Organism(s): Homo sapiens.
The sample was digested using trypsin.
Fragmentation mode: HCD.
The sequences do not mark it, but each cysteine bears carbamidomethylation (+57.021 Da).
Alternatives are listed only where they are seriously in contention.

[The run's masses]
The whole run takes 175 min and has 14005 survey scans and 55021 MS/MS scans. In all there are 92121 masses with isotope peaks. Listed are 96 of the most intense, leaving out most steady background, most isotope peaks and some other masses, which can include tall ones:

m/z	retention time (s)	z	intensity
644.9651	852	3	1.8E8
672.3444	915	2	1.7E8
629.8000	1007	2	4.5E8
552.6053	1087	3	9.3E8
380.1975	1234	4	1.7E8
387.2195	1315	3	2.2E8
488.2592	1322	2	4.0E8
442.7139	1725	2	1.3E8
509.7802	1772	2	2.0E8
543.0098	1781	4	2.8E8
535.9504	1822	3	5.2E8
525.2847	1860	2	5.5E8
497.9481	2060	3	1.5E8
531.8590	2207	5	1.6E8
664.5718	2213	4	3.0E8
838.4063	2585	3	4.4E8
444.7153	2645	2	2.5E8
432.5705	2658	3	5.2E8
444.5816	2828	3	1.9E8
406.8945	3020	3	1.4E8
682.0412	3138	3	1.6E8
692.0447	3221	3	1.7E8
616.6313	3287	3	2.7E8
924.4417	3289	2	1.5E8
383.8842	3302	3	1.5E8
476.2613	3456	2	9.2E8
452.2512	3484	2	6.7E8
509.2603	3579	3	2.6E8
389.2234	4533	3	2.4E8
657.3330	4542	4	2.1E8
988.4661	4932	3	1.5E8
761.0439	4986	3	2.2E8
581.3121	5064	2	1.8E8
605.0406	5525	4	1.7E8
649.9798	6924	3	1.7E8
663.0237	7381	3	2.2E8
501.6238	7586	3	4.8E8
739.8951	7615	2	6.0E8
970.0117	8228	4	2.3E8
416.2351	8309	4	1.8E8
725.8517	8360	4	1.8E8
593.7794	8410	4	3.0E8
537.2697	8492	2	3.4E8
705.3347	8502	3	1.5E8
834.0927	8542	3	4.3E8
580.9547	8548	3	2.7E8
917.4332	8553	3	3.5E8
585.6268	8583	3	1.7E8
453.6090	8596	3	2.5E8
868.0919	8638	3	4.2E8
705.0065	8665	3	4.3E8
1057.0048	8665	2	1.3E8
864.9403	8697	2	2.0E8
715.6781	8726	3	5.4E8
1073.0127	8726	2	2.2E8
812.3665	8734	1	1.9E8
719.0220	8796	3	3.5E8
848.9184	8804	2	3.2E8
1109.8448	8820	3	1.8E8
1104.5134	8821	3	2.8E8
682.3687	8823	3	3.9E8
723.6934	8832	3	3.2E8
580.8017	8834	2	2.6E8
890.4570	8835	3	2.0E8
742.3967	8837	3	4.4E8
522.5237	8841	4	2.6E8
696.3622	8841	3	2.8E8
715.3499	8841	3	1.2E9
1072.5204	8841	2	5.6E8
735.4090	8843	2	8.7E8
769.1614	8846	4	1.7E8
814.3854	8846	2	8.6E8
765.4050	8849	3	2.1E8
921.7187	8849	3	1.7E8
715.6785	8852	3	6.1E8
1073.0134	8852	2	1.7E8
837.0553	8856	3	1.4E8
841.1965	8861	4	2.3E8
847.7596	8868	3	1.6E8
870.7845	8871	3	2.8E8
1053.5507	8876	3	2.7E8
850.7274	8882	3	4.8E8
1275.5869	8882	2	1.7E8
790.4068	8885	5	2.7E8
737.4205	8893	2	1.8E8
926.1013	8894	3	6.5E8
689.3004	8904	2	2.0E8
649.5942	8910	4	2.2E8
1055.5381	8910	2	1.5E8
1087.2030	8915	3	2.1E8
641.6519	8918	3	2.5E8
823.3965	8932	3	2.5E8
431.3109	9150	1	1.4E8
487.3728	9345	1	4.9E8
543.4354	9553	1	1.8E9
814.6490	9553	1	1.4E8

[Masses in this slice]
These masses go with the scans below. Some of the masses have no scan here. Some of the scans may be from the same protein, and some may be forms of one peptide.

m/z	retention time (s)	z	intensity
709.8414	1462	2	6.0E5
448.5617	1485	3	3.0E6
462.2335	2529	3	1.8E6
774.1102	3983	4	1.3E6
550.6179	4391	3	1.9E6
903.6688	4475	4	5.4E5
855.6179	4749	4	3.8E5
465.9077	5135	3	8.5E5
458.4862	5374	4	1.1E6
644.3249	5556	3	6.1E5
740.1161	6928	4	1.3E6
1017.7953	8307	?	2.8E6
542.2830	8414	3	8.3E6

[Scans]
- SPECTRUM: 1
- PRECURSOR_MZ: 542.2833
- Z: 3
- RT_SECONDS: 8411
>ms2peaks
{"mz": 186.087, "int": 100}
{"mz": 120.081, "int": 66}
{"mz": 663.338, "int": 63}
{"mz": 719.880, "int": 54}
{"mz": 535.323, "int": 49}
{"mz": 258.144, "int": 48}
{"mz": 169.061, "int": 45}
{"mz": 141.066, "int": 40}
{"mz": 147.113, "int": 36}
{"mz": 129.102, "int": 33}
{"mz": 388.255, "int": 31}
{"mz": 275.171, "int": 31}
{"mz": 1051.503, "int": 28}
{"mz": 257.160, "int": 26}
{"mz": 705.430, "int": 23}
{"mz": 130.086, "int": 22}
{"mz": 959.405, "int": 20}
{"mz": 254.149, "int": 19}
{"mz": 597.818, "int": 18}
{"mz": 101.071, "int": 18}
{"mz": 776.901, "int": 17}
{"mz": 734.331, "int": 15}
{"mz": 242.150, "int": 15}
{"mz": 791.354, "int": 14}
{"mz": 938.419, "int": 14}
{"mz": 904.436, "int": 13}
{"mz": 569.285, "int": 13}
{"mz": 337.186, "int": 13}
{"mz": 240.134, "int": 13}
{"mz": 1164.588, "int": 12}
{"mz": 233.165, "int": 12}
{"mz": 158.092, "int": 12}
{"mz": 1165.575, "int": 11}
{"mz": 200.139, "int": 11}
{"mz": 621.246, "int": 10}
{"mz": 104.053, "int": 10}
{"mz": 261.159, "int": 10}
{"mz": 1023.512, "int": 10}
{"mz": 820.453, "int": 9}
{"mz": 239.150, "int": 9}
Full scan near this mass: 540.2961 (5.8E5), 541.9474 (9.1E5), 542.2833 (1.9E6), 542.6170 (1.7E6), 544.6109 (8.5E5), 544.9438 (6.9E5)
Assignments: y1 at 147.113, y2 at 275.171, y3 at 388.255, y4 at 535.323, y6 at 705.430, y7 at 820.453, y10^2 at 597.818, y11^2 at 663.338, y12^2 at 719.880, y13^2 at 776.901, b2 at 186.087, y1-H2O at 129.102, y1-NH3 at 130.086, y2-H2O at 257.160, y2-NH3 at 258.144, b2-NH3 at 169.061, b5-NH3 at 569.285, b9-NH3 at 959.405, a2 at 158.092, int LF-CO at 233.165, int LQ at 242.150, int LF at 261.159, imm Q at 101.071, imm M at 104.053, imm F at 120.081
Sequences that fit:
- ANIMRMSDGLFLQK via the M+1 peak - 0.90

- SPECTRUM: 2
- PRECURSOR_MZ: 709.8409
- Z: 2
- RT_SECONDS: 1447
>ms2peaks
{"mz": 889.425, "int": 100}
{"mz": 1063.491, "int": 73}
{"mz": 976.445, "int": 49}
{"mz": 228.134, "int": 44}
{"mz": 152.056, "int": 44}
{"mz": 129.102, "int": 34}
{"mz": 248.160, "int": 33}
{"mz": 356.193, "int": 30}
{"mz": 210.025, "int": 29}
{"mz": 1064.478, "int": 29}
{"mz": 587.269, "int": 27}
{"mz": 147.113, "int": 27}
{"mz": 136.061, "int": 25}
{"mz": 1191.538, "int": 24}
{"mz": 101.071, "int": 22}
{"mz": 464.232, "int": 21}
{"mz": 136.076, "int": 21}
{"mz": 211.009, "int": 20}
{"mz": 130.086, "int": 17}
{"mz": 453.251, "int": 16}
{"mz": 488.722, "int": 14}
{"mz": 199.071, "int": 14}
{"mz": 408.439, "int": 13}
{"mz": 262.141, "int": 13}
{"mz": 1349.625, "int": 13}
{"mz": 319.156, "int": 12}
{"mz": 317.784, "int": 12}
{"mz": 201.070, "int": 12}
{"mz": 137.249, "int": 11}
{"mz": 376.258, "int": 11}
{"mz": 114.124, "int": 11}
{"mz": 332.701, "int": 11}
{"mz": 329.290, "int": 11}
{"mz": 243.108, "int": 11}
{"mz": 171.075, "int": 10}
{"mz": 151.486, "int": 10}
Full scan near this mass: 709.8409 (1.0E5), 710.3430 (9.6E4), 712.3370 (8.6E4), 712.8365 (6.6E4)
Assignments: y1 at 147.113, y2 at 248.160, y4 at 464.232, y8 at 889.425, y9 at 976.445, y10 at 1063.491, y11 at 1191.538, b2 at 228.134, b3 at 356.193, y1-H2O at 129.102, y1-NH3 at 130.086, y11-H2O^2 at 587.269, int NQ at 243.108, imm Q at 101.071
Sequences that fit:
- LNQSSPDNVTDTK - 0.99

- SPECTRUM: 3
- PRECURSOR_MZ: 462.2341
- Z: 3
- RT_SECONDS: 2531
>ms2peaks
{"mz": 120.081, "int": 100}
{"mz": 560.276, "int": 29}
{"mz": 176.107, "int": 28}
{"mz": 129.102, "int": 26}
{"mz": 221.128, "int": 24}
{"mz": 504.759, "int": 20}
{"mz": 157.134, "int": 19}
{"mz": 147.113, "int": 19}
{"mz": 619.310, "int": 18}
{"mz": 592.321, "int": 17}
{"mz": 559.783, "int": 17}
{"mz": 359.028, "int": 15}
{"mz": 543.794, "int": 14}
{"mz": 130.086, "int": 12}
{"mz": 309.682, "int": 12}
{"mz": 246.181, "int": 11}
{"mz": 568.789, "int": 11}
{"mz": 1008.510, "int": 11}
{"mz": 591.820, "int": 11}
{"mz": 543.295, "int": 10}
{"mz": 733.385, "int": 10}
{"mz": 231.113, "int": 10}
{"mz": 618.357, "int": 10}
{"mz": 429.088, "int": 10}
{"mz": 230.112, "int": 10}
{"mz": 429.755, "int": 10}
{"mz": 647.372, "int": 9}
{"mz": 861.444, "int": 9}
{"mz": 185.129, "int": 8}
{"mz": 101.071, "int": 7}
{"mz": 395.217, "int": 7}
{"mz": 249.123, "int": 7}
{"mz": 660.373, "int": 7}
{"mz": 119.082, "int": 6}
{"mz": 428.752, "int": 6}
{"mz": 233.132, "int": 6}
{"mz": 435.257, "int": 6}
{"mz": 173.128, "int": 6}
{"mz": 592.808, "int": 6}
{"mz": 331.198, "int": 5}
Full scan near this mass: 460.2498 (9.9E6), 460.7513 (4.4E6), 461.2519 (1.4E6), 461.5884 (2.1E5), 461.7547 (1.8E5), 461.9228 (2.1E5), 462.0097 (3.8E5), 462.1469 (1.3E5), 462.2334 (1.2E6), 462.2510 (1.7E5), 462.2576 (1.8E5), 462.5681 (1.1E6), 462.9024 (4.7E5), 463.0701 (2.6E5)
Assignments: y1 at 147.113, y2 at 246.181, y5 at 618.357, y5^2 at 309.682, y6 at 733.385, y7 at 861.444, y8 at 1008.510, y8^2 at 504.759, y9^2 at 568.789, y10^2 at 619.310, b2 at 249.123, y1-H2O at 129.102, y1-NH3 at 130.086, y9-H2O^2 at 559.783, y9-NH3^2 at 560.276, b2-H2O at 231.113, a2 at 221.128, int TQ at 230.112, imm Q at 101.071, imm F at 120.081
Sequences that fit:
- FTQFQDSREVK - 0.99

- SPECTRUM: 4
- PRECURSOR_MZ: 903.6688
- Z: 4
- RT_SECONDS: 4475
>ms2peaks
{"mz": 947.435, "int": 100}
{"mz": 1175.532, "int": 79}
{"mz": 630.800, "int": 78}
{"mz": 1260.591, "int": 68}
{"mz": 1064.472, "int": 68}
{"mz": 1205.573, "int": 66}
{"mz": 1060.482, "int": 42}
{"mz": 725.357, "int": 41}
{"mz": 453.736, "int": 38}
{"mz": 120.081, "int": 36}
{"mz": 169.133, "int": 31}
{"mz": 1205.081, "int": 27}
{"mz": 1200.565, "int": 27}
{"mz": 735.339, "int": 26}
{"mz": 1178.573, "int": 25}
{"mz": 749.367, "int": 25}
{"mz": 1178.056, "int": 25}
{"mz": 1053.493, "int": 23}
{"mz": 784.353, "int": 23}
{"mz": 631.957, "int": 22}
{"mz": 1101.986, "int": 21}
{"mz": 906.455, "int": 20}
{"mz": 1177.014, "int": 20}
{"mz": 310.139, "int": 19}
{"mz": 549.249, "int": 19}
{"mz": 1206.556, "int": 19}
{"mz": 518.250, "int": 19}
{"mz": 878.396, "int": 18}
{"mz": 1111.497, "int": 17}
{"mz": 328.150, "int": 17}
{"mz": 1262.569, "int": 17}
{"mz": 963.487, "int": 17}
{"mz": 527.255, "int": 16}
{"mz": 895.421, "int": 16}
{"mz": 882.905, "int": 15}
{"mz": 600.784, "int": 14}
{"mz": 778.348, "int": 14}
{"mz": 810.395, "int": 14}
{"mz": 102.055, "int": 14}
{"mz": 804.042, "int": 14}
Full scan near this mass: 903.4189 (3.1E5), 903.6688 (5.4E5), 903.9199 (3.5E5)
Assignments: y5 at 549.249, y7 at 749.367, y10 at 1064.472, y12 at 1260.591, y12^2 at 630.800, b12^2 at 725.357, b15^2 at 882.905, b16^2 at 947.435, b16^3 at 631.957, b18^2 at 1060.482, b20^2 at 1175.532, int PET-H2O at 310.139, int PET at 328.150, imm E at 102.055
Sequences that fit:
- LRERLQGEHSQN(deam)GEEEPETEPVGEESISDAEK via the M+2 peak - 0.85

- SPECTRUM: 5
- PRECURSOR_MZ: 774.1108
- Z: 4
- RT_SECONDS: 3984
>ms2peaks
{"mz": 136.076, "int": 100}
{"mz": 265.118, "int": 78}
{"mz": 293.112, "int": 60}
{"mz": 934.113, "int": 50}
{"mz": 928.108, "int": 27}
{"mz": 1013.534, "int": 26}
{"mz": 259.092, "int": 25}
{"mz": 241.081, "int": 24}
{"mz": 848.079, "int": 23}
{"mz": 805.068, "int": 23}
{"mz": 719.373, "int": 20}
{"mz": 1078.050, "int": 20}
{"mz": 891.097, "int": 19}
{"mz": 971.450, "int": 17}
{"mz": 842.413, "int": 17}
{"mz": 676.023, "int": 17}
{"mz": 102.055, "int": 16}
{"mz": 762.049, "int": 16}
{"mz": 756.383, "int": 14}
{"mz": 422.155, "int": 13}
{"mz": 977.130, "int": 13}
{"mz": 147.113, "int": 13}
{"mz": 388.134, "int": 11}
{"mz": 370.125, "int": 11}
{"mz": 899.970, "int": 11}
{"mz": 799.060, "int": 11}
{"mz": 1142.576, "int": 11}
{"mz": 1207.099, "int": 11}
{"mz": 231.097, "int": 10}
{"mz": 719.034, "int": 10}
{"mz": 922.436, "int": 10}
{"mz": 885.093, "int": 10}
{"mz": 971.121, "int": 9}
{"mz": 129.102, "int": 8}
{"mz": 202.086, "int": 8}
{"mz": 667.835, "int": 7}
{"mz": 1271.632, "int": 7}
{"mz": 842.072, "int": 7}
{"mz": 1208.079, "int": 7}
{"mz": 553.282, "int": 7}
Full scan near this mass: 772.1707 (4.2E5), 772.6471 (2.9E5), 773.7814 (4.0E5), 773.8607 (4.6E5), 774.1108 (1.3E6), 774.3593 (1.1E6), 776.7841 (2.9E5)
Assignments: y1 at 147.113, y15^2 at 899.970, y18^2 at 1013.534, y18^3 at 676.023, y19^2 at 1078.050, y19^3 at 719.034, y20^2 at 1142.576, y20^3 at 762.049, y21^2 at 1207.099, y21^3 at 805.068, y22^2 at 1271.632, y22^3 at 848.079, y23^3 at 891.097, y24^3 at 934.113, y25^3 at 977.130, b2 at 293.112, b3 at 422.155, y1-H2O at 129.102, a2 at 265.118, int EE-CO at 231.097, int EE-H2O at 241.081, int EE at 259.092, int EEE-H2O at 370.125, int EEE at 388.134, imm E at 102.055, imm Y at 136.076, y19^3 iso1 at 719.373
Sequences that fit:
- YEEEEEEEGGLSTQQCRTRHPISSLK via the M+1 peak - 0.90

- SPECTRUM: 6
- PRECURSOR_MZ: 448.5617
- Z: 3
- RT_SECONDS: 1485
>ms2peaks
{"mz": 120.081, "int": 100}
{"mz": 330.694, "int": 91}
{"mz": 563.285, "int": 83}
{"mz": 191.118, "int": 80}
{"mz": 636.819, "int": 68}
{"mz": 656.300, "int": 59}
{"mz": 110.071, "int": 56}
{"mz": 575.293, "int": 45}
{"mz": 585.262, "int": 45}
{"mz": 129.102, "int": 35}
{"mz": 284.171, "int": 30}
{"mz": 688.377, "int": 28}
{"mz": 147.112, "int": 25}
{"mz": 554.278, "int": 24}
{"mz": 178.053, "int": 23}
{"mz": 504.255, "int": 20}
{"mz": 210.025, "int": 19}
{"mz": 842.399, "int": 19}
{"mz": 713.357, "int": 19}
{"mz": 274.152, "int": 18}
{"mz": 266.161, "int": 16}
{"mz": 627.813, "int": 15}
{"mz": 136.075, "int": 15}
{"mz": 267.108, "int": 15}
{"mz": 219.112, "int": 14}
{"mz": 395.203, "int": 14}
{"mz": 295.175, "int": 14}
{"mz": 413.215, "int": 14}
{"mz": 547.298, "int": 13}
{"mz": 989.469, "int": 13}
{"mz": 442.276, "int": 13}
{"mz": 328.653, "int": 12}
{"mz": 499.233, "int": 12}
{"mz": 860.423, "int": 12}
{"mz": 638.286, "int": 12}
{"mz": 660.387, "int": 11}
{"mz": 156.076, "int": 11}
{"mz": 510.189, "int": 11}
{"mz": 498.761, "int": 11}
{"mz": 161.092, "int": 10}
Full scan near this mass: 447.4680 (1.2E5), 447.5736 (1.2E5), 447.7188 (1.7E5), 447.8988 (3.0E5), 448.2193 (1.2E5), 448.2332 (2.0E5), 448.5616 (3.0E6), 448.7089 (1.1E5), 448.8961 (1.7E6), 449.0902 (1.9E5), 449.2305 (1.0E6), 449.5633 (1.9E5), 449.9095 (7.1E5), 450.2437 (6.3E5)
Assignments: y1 at 147.112, y2 at 284.171, y3 at 413.215, y5 at 585.262, y6 at 656.300, y6^2 at 328.653, y9^2 at 498.761, y10^2 at 563.285, y11^2 at 636.819, b2 at 219.112, b4 at 504.255, b5 at 575.293, b6 at 688.377, y1-H2O at 129.102, y2-H2O at 266.161, y3-H2O at 395.203, y6-H2O at 638.286, y10-H2O^2 at 554.278, y11-H2O^2 at 627.813, a2 at 191.118, a5 at 547.298, int EH at 267.108, imm H at 110.071, imm F at 120.081
Sequences that fit:
- AFERAIAGDEHK - 0.99

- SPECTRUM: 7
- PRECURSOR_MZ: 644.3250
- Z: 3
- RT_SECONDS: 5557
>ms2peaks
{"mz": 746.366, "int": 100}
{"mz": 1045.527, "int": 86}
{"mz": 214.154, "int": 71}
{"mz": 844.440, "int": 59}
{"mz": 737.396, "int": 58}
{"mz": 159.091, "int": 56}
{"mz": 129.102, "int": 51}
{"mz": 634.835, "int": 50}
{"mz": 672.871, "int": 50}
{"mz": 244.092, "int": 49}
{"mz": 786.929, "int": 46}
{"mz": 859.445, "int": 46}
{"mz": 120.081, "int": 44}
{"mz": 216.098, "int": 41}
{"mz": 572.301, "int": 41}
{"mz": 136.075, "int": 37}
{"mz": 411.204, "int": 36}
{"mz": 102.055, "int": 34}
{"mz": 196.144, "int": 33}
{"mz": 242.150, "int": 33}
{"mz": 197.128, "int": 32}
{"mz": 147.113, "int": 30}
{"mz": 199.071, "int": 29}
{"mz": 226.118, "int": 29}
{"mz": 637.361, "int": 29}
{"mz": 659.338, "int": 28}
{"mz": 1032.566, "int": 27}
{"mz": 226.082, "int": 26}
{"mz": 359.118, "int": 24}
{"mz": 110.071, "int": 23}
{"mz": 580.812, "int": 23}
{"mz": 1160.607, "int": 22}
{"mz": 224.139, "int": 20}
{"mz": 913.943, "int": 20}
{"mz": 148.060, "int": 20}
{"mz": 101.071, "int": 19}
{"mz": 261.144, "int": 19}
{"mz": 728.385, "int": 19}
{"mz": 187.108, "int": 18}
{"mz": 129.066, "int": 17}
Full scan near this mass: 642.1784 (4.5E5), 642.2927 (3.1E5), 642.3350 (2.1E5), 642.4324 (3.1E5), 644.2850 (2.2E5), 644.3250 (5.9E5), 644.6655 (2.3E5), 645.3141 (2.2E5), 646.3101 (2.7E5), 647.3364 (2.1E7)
Assignments: y1 at 147.113, y8 at 1032.566, y9 at 1160.607, y9^2 at 580.812, y10^2 at 637.361, y11^2 at 672.871, y12^2 at 737.396, y13^2 at 786.929, y14^2 at 844.440, b2 at 244.092, b3 at 359.118, y1-H2O at 129.102, y9-NH3^2 at 572.301, y12-H2O^2 at 728.385, b2-H2O at 226.082, a2 at 216.098, imm Q at 101.071, imm E at 102.055
Sequences that fit:
- NEDVEALQQQQTRLMK - 0.99

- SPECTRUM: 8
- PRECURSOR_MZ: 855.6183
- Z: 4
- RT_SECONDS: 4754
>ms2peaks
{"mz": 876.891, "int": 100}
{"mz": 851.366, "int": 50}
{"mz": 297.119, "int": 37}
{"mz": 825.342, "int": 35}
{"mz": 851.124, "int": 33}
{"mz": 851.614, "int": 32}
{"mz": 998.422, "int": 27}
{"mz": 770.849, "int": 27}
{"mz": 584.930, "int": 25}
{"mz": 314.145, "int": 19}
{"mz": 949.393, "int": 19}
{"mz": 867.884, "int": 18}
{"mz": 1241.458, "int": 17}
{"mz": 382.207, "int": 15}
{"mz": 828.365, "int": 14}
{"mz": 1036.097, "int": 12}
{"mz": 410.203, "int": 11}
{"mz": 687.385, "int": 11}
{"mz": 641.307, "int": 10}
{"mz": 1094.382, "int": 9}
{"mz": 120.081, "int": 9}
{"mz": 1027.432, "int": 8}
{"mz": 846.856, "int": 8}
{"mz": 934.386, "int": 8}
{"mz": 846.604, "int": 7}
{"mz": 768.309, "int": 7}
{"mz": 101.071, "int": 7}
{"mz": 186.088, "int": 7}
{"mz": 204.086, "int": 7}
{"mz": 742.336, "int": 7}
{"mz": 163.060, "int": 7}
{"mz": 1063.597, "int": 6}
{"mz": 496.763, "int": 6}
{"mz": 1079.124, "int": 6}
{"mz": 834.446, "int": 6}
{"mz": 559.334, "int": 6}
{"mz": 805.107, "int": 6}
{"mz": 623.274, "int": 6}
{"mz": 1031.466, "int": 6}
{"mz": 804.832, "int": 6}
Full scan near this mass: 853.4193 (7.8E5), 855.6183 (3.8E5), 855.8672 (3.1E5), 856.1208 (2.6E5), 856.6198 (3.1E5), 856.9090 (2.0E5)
Assignments: y5 at 559.334, y6 at 687.385, y7 at 834.446, y9^2 at 496.763, y12^2 at 641.307, y14^2 at 742.336, y15^2 at 770.849, y16^2 at 828.365, y17^2 at 876.891, y17^3 at 584.930, y18^3 at 623.274, y20^2 at 1027.432, y27^3 at 949.393, y28^3 at 998.422, y29^3 at 1036.097, b2 at 186.088, b3 at 314.145, y17-H2O^2 at 867.884, b3-NH3 at 297.119, b4-NH3 at 410.203, b9-NH3 at 1031.466, b14-NH3^2 at 768.309, b15-H2O^2 at 825.342, a1 at 101.071, parent-H2O^4 at 851.124, parent-NH3^4 at 851.366, imm F at 120.081, parent-NH3^4 iso1 at 851.614
Sequences that fit:
- QGQIFCSRACSAGEDPN(deam)GSDSSDSAFQNARAK - 0.90

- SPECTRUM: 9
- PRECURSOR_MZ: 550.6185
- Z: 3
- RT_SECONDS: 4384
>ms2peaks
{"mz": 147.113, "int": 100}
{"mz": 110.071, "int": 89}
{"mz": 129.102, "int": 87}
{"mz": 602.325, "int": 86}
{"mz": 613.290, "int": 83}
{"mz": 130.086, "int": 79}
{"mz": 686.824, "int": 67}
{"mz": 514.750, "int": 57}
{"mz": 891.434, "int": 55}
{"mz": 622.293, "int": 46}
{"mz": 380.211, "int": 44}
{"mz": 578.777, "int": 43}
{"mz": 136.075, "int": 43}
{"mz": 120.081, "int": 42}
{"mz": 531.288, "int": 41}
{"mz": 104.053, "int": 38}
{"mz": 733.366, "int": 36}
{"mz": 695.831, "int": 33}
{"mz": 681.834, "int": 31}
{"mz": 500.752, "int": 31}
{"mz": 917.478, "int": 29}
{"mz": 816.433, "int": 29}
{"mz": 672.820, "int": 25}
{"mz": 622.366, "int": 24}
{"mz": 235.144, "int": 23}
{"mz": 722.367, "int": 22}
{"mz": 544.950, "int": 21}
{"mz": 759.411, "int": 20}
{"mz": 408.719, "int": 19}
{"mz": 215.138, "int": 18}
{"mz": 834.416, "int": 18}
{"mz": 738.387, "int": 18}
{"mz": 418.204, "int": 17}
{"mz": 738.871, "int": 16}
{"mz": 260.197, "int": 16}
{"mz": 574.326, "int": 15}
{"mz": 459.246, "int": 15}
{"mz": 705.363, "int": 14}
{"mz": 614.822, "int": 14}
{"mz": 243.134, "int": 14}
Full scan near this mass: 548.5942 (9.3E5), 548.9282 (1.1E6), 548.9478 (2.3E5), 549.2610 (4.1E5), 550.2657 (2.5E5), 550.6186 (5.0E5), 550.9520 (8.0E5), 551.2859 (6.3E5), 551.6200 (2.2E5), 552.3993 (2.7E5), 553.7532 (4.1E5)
Assignments: y1 at 147.113, y2 at 260.197, y7 at 759.411, y7^2 at 380.211, y8 at 816.433, y8^2 at 408.719, y9 at 917.478, y9^2 at 459.246, b4 at 418.204, b5 at 531.288, b6 at 602.325, b7 at 733.366, b8 at 834.416, b9 at 891.434, b10^2 at 514.750, b12^2 at 578.777, b13^2 at 622.293, b14^2 at 695.831, y1-H2O at 129.102, y1-NH3 at 130.086, y15-NH3^2 at 738.871, b13-H2O^2 at 613.290, b14-H2O^2 at 686.824, a6 at 574.326, parent-NH3^3 at 544.950, imm M at 104.053, imm H at 110.071, imm F at 120.081
Sequences that fit:
- RSSSLAMTGHAGSFIK - 0.99

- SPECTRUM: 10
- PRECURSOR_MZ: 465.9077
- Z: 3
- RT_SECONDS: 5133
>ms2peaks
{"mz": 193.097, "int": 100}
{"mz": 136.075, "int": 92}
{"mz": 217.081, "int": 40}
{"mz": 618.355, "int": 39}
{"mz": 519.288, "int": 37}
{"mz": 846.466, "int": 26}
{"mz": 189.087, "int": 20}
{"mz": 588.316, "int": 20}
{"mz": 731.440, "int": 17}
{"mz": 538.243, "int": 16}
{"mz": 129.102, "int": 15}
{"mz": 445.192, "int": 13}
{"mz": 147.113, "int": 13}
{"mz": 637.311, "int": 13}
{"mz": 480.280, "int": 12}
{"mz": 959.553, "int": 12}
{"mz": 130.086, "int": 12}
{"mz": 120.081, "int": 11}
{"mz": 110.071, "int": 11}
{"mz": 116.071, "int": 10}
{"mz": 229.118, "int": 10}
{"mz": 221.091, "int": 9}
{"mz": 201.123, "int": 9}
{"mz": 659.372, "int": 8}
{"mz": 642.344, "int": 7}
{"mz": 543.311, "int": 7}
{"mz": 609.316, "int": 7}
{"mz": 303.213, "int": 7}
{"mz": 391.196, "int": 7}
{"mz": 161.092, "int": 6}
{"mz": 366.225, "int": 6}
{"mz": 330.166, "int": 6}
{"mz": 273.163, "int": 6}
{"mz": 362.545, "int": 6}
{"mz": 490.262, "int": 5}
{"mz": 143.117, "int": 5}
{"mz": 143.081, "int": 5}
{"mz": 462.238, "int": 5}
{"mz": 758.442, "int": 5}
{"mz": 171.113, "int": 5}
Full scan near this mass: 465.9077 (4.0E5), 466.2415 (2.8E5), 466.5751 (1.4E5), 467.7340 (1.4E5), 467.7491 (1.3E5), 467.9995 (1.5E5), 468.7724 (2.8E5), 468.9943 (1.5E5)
Assignments: y1 at 147.113, y2 at 303.213, y4 at 519.288, y5 at 618.355, y6 at 731.440, y6^2 at 366.225, y7 at 846.466, y8 at 959.553, y8^2 at 480.280, y10^2 at 588.316, b2 at 221.091, y1-H2O at 129.102, y1-NH3 at 130.086, a2 at 193.097, int SE-CO at 189.087, int LD-CO at 201.123, int SE at 217.081, int LD at 229.118, int SEL at 330.166, int SELD at 445.192, imm Y at 136.075
Sequences that fit:
- GYSELDIVSERK - 0.99
Further peaks fit a co-eluting peptide: RFSM(ox)VVQDGIVK, charge 3, m/z 465.59; its peaks: b4 at 538.243, b5 at 637.311, y6 at 659.372, y7 at 758.442

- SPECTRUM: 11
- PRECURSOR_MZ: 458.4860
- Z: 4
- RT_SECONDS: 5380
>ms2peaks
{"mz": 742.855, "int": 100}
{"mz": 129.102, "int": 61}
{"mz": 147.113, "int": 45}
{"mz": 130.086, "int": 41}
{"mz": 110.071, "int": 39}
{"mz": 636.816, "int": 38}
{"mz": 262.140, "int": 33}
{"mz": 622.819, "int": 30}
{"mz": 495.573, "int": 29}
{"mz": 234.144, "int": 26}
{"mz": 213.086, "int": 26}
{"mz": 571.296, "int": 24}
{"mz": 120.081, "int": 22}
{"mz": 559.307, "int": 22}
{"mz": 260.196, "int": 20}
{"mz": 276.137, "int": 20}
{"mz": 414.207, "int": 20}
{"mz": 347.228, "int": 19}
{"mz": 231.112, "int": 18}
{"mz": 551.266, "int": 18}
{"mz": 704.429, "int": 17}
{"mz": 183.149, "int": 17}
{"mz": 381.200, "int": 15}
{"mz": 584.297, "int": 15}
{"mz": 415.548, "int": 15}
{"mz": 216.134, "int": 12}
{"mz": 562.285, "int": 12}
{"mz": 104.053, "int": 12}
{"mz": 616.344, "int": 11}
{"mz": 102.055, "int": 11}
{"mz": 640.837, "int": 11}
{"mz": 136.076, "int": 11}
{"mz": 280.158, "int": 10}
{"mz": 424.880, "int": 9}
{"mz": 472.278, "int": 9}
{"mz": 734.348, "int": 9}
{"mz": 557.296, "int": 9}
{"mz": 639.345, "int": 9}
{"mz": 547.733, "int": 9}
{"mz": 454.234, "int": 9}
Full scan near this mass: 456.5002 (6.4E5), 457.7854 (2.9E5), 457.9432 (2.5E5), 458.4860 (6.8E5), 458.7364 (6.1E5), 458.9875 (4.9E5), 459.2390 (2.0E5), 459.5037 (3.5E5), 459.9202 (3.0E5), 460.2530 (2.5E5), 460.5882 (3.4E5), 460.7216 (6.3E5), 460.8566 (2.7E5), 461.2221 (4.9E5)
Assignments: y1 at 147.113, y2 at 234.144, y3 at 347.228, y5 at 559.307, y5^2 at 280.158, y10^2 at 584.297, y11^2 at 640.837, b3 at 414.207, b4 at 551.266, b4^2 at 276.137, b9^2 at 571.296, b9^3 at 381.200, b10^2 at 636.816, b10^3 at 424.880, b12^2 at 742.855, b12^3 at 495.573, y1-H2O at 129.102, y1-NH3 at 130.086, y2-H2O at 216.134, parent-NH3^4 at 454.234, int PD at 213.086, imm E at 102.055, imm M at 104.053, imm H at 110.071, imm F at 120.081
Sequences that fit:
- RQEHLSRFSMPDLSK - 0.99

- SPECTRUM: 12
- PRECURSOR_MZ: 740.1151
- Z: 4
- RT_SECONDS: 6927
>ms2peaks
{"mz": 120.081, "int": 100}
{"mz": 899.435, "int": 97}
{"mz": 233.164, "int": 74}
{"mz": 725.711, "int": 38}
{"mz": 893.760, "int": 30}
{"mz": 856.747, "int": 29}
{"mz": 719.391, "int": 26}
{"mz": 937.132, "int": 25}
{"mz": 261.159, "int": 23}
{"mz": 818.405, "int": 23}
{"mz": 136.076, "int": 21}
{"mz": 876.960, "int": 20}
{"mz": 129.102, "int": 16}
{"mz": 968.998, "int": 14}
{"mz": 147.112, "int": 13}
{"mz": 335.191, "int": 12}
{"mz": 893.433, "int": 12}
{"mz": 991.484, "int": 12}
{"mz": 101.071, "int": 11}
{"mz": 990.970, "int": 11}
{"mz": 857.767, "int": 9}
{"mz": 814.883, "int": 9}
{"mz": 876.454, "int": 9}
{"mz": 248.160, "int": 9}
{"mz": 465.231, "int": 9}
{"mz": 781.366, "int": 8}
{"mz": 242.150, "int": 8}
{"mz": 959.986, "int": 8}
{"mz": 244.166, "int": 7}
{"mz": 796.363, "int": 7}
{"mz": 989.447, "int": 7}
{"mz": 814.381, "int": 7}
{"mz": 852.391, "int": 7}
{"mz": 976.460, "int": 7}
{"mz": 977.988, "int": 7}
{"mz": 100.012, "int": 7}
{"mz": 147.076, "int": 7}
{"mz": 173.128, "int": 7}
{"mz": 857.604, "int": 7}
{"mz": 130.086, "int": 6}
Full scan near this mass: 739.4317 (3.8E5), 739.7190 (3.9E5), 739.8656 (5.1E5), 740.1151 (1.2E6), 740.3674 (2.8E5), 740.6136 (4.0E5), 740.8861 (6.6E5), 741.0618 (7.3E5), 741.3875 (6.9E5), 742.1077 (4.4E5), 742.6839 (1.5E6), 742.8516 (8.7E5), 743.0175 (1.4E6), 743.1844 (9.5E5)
Assignments: y1 at 147.112, y2 at 248.160, y3 at 335.191, y7 at 719.391, y20^3 at 725.711, y22^3 at 818.405, y23^3 at 856.747, y24^3 at 899.435, y25^3 at 937.132, b2 at 261.159, y1-H2O at 129.102, y1-NH3 at 130.086, a2 at 233.164, int LQ at 242.150, imm Q at 101.071, imm F at 120.081, imm Y at 136.076
Sequences that fit:
- FLQDYDIRTGNTREALSPCPSTVSTK via the M+1 peak - 0.50
- FLQDYDIRTGN(deam)TREALSPCPSTVSTK - 0.30
- FLQ(deam)DYDIRTGNTREALSPCPSTVSTK - 0.10

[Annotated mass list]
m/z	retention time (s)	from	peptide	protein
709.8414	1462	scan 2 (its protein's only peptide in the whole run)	LNQSSPDNVTDTK	CAMSAP2 (rests on one peptide)
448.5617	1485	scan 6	AFERAIAGDEHK	PPP5C
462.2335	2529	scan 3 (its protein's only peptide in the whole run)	FTQFQDSREVK	GABBR2 (rests on one peptide)
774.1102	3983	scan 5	YEEEEEEEGGLSTQQCRTRHPISSLK via the M+1 peak	PRICKLE2
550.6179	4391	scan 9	RSSSLAMTGHAGSFIK	PRICKLE2
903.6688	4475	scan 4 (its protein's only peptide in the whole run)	LRERLQGEHSQN(deam)GEEEPETEPVGEESISDAEK via the M+2 peak	RILPL1 (rests on one peptide)
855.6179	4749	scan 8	QGQIFCSRACSAGEDPN(deam)GSDSSDSAFQNARAK	PRICKLE2
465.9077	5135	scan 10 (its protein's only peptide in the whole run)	GYSELDIVSERK	SPATA2 (rests on one peptide)
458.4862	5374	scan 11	RQEHLSRFSMPDLSK	PRICKLE2
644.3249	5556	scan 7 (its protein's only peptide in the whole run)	NEDVEALQQQQTRLMK	RILPL1 (rests on one peptide)
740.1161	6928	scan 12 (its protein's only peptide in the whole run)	FLQDYDIRTGNTREALSPCPSTVSTK via the M+1 peak (uncertain)	CAMSAP2 (rests on one peptide)
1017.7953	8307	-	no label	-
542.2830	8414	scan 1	ANIMRMSDGLFLQK via the M+1 peak	IDH3A

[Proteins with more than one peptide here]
- Scans 2 and 12: 2 peptides of Calmodulin-regulated spectrin-associated protein 2 (CAMSAP2, Q08AD1). These scans cover residues 595-607 and 657-682 of its 1489 residues.
- Scans 4 and 7: 2 peptides of RILP-like protein 1 (RILPL1, Q5EBL4). These scans cover residues 188-203 and 250-281 of its 403 residues.
- Scans 5, 8, 9 and 11: 4 peptides of Prickle-like protein 2 (PRICKLE2, Q7Z3G6). These scans cover residues 301-332, 451-466, 503-528 and 563-577 of its 844 residues.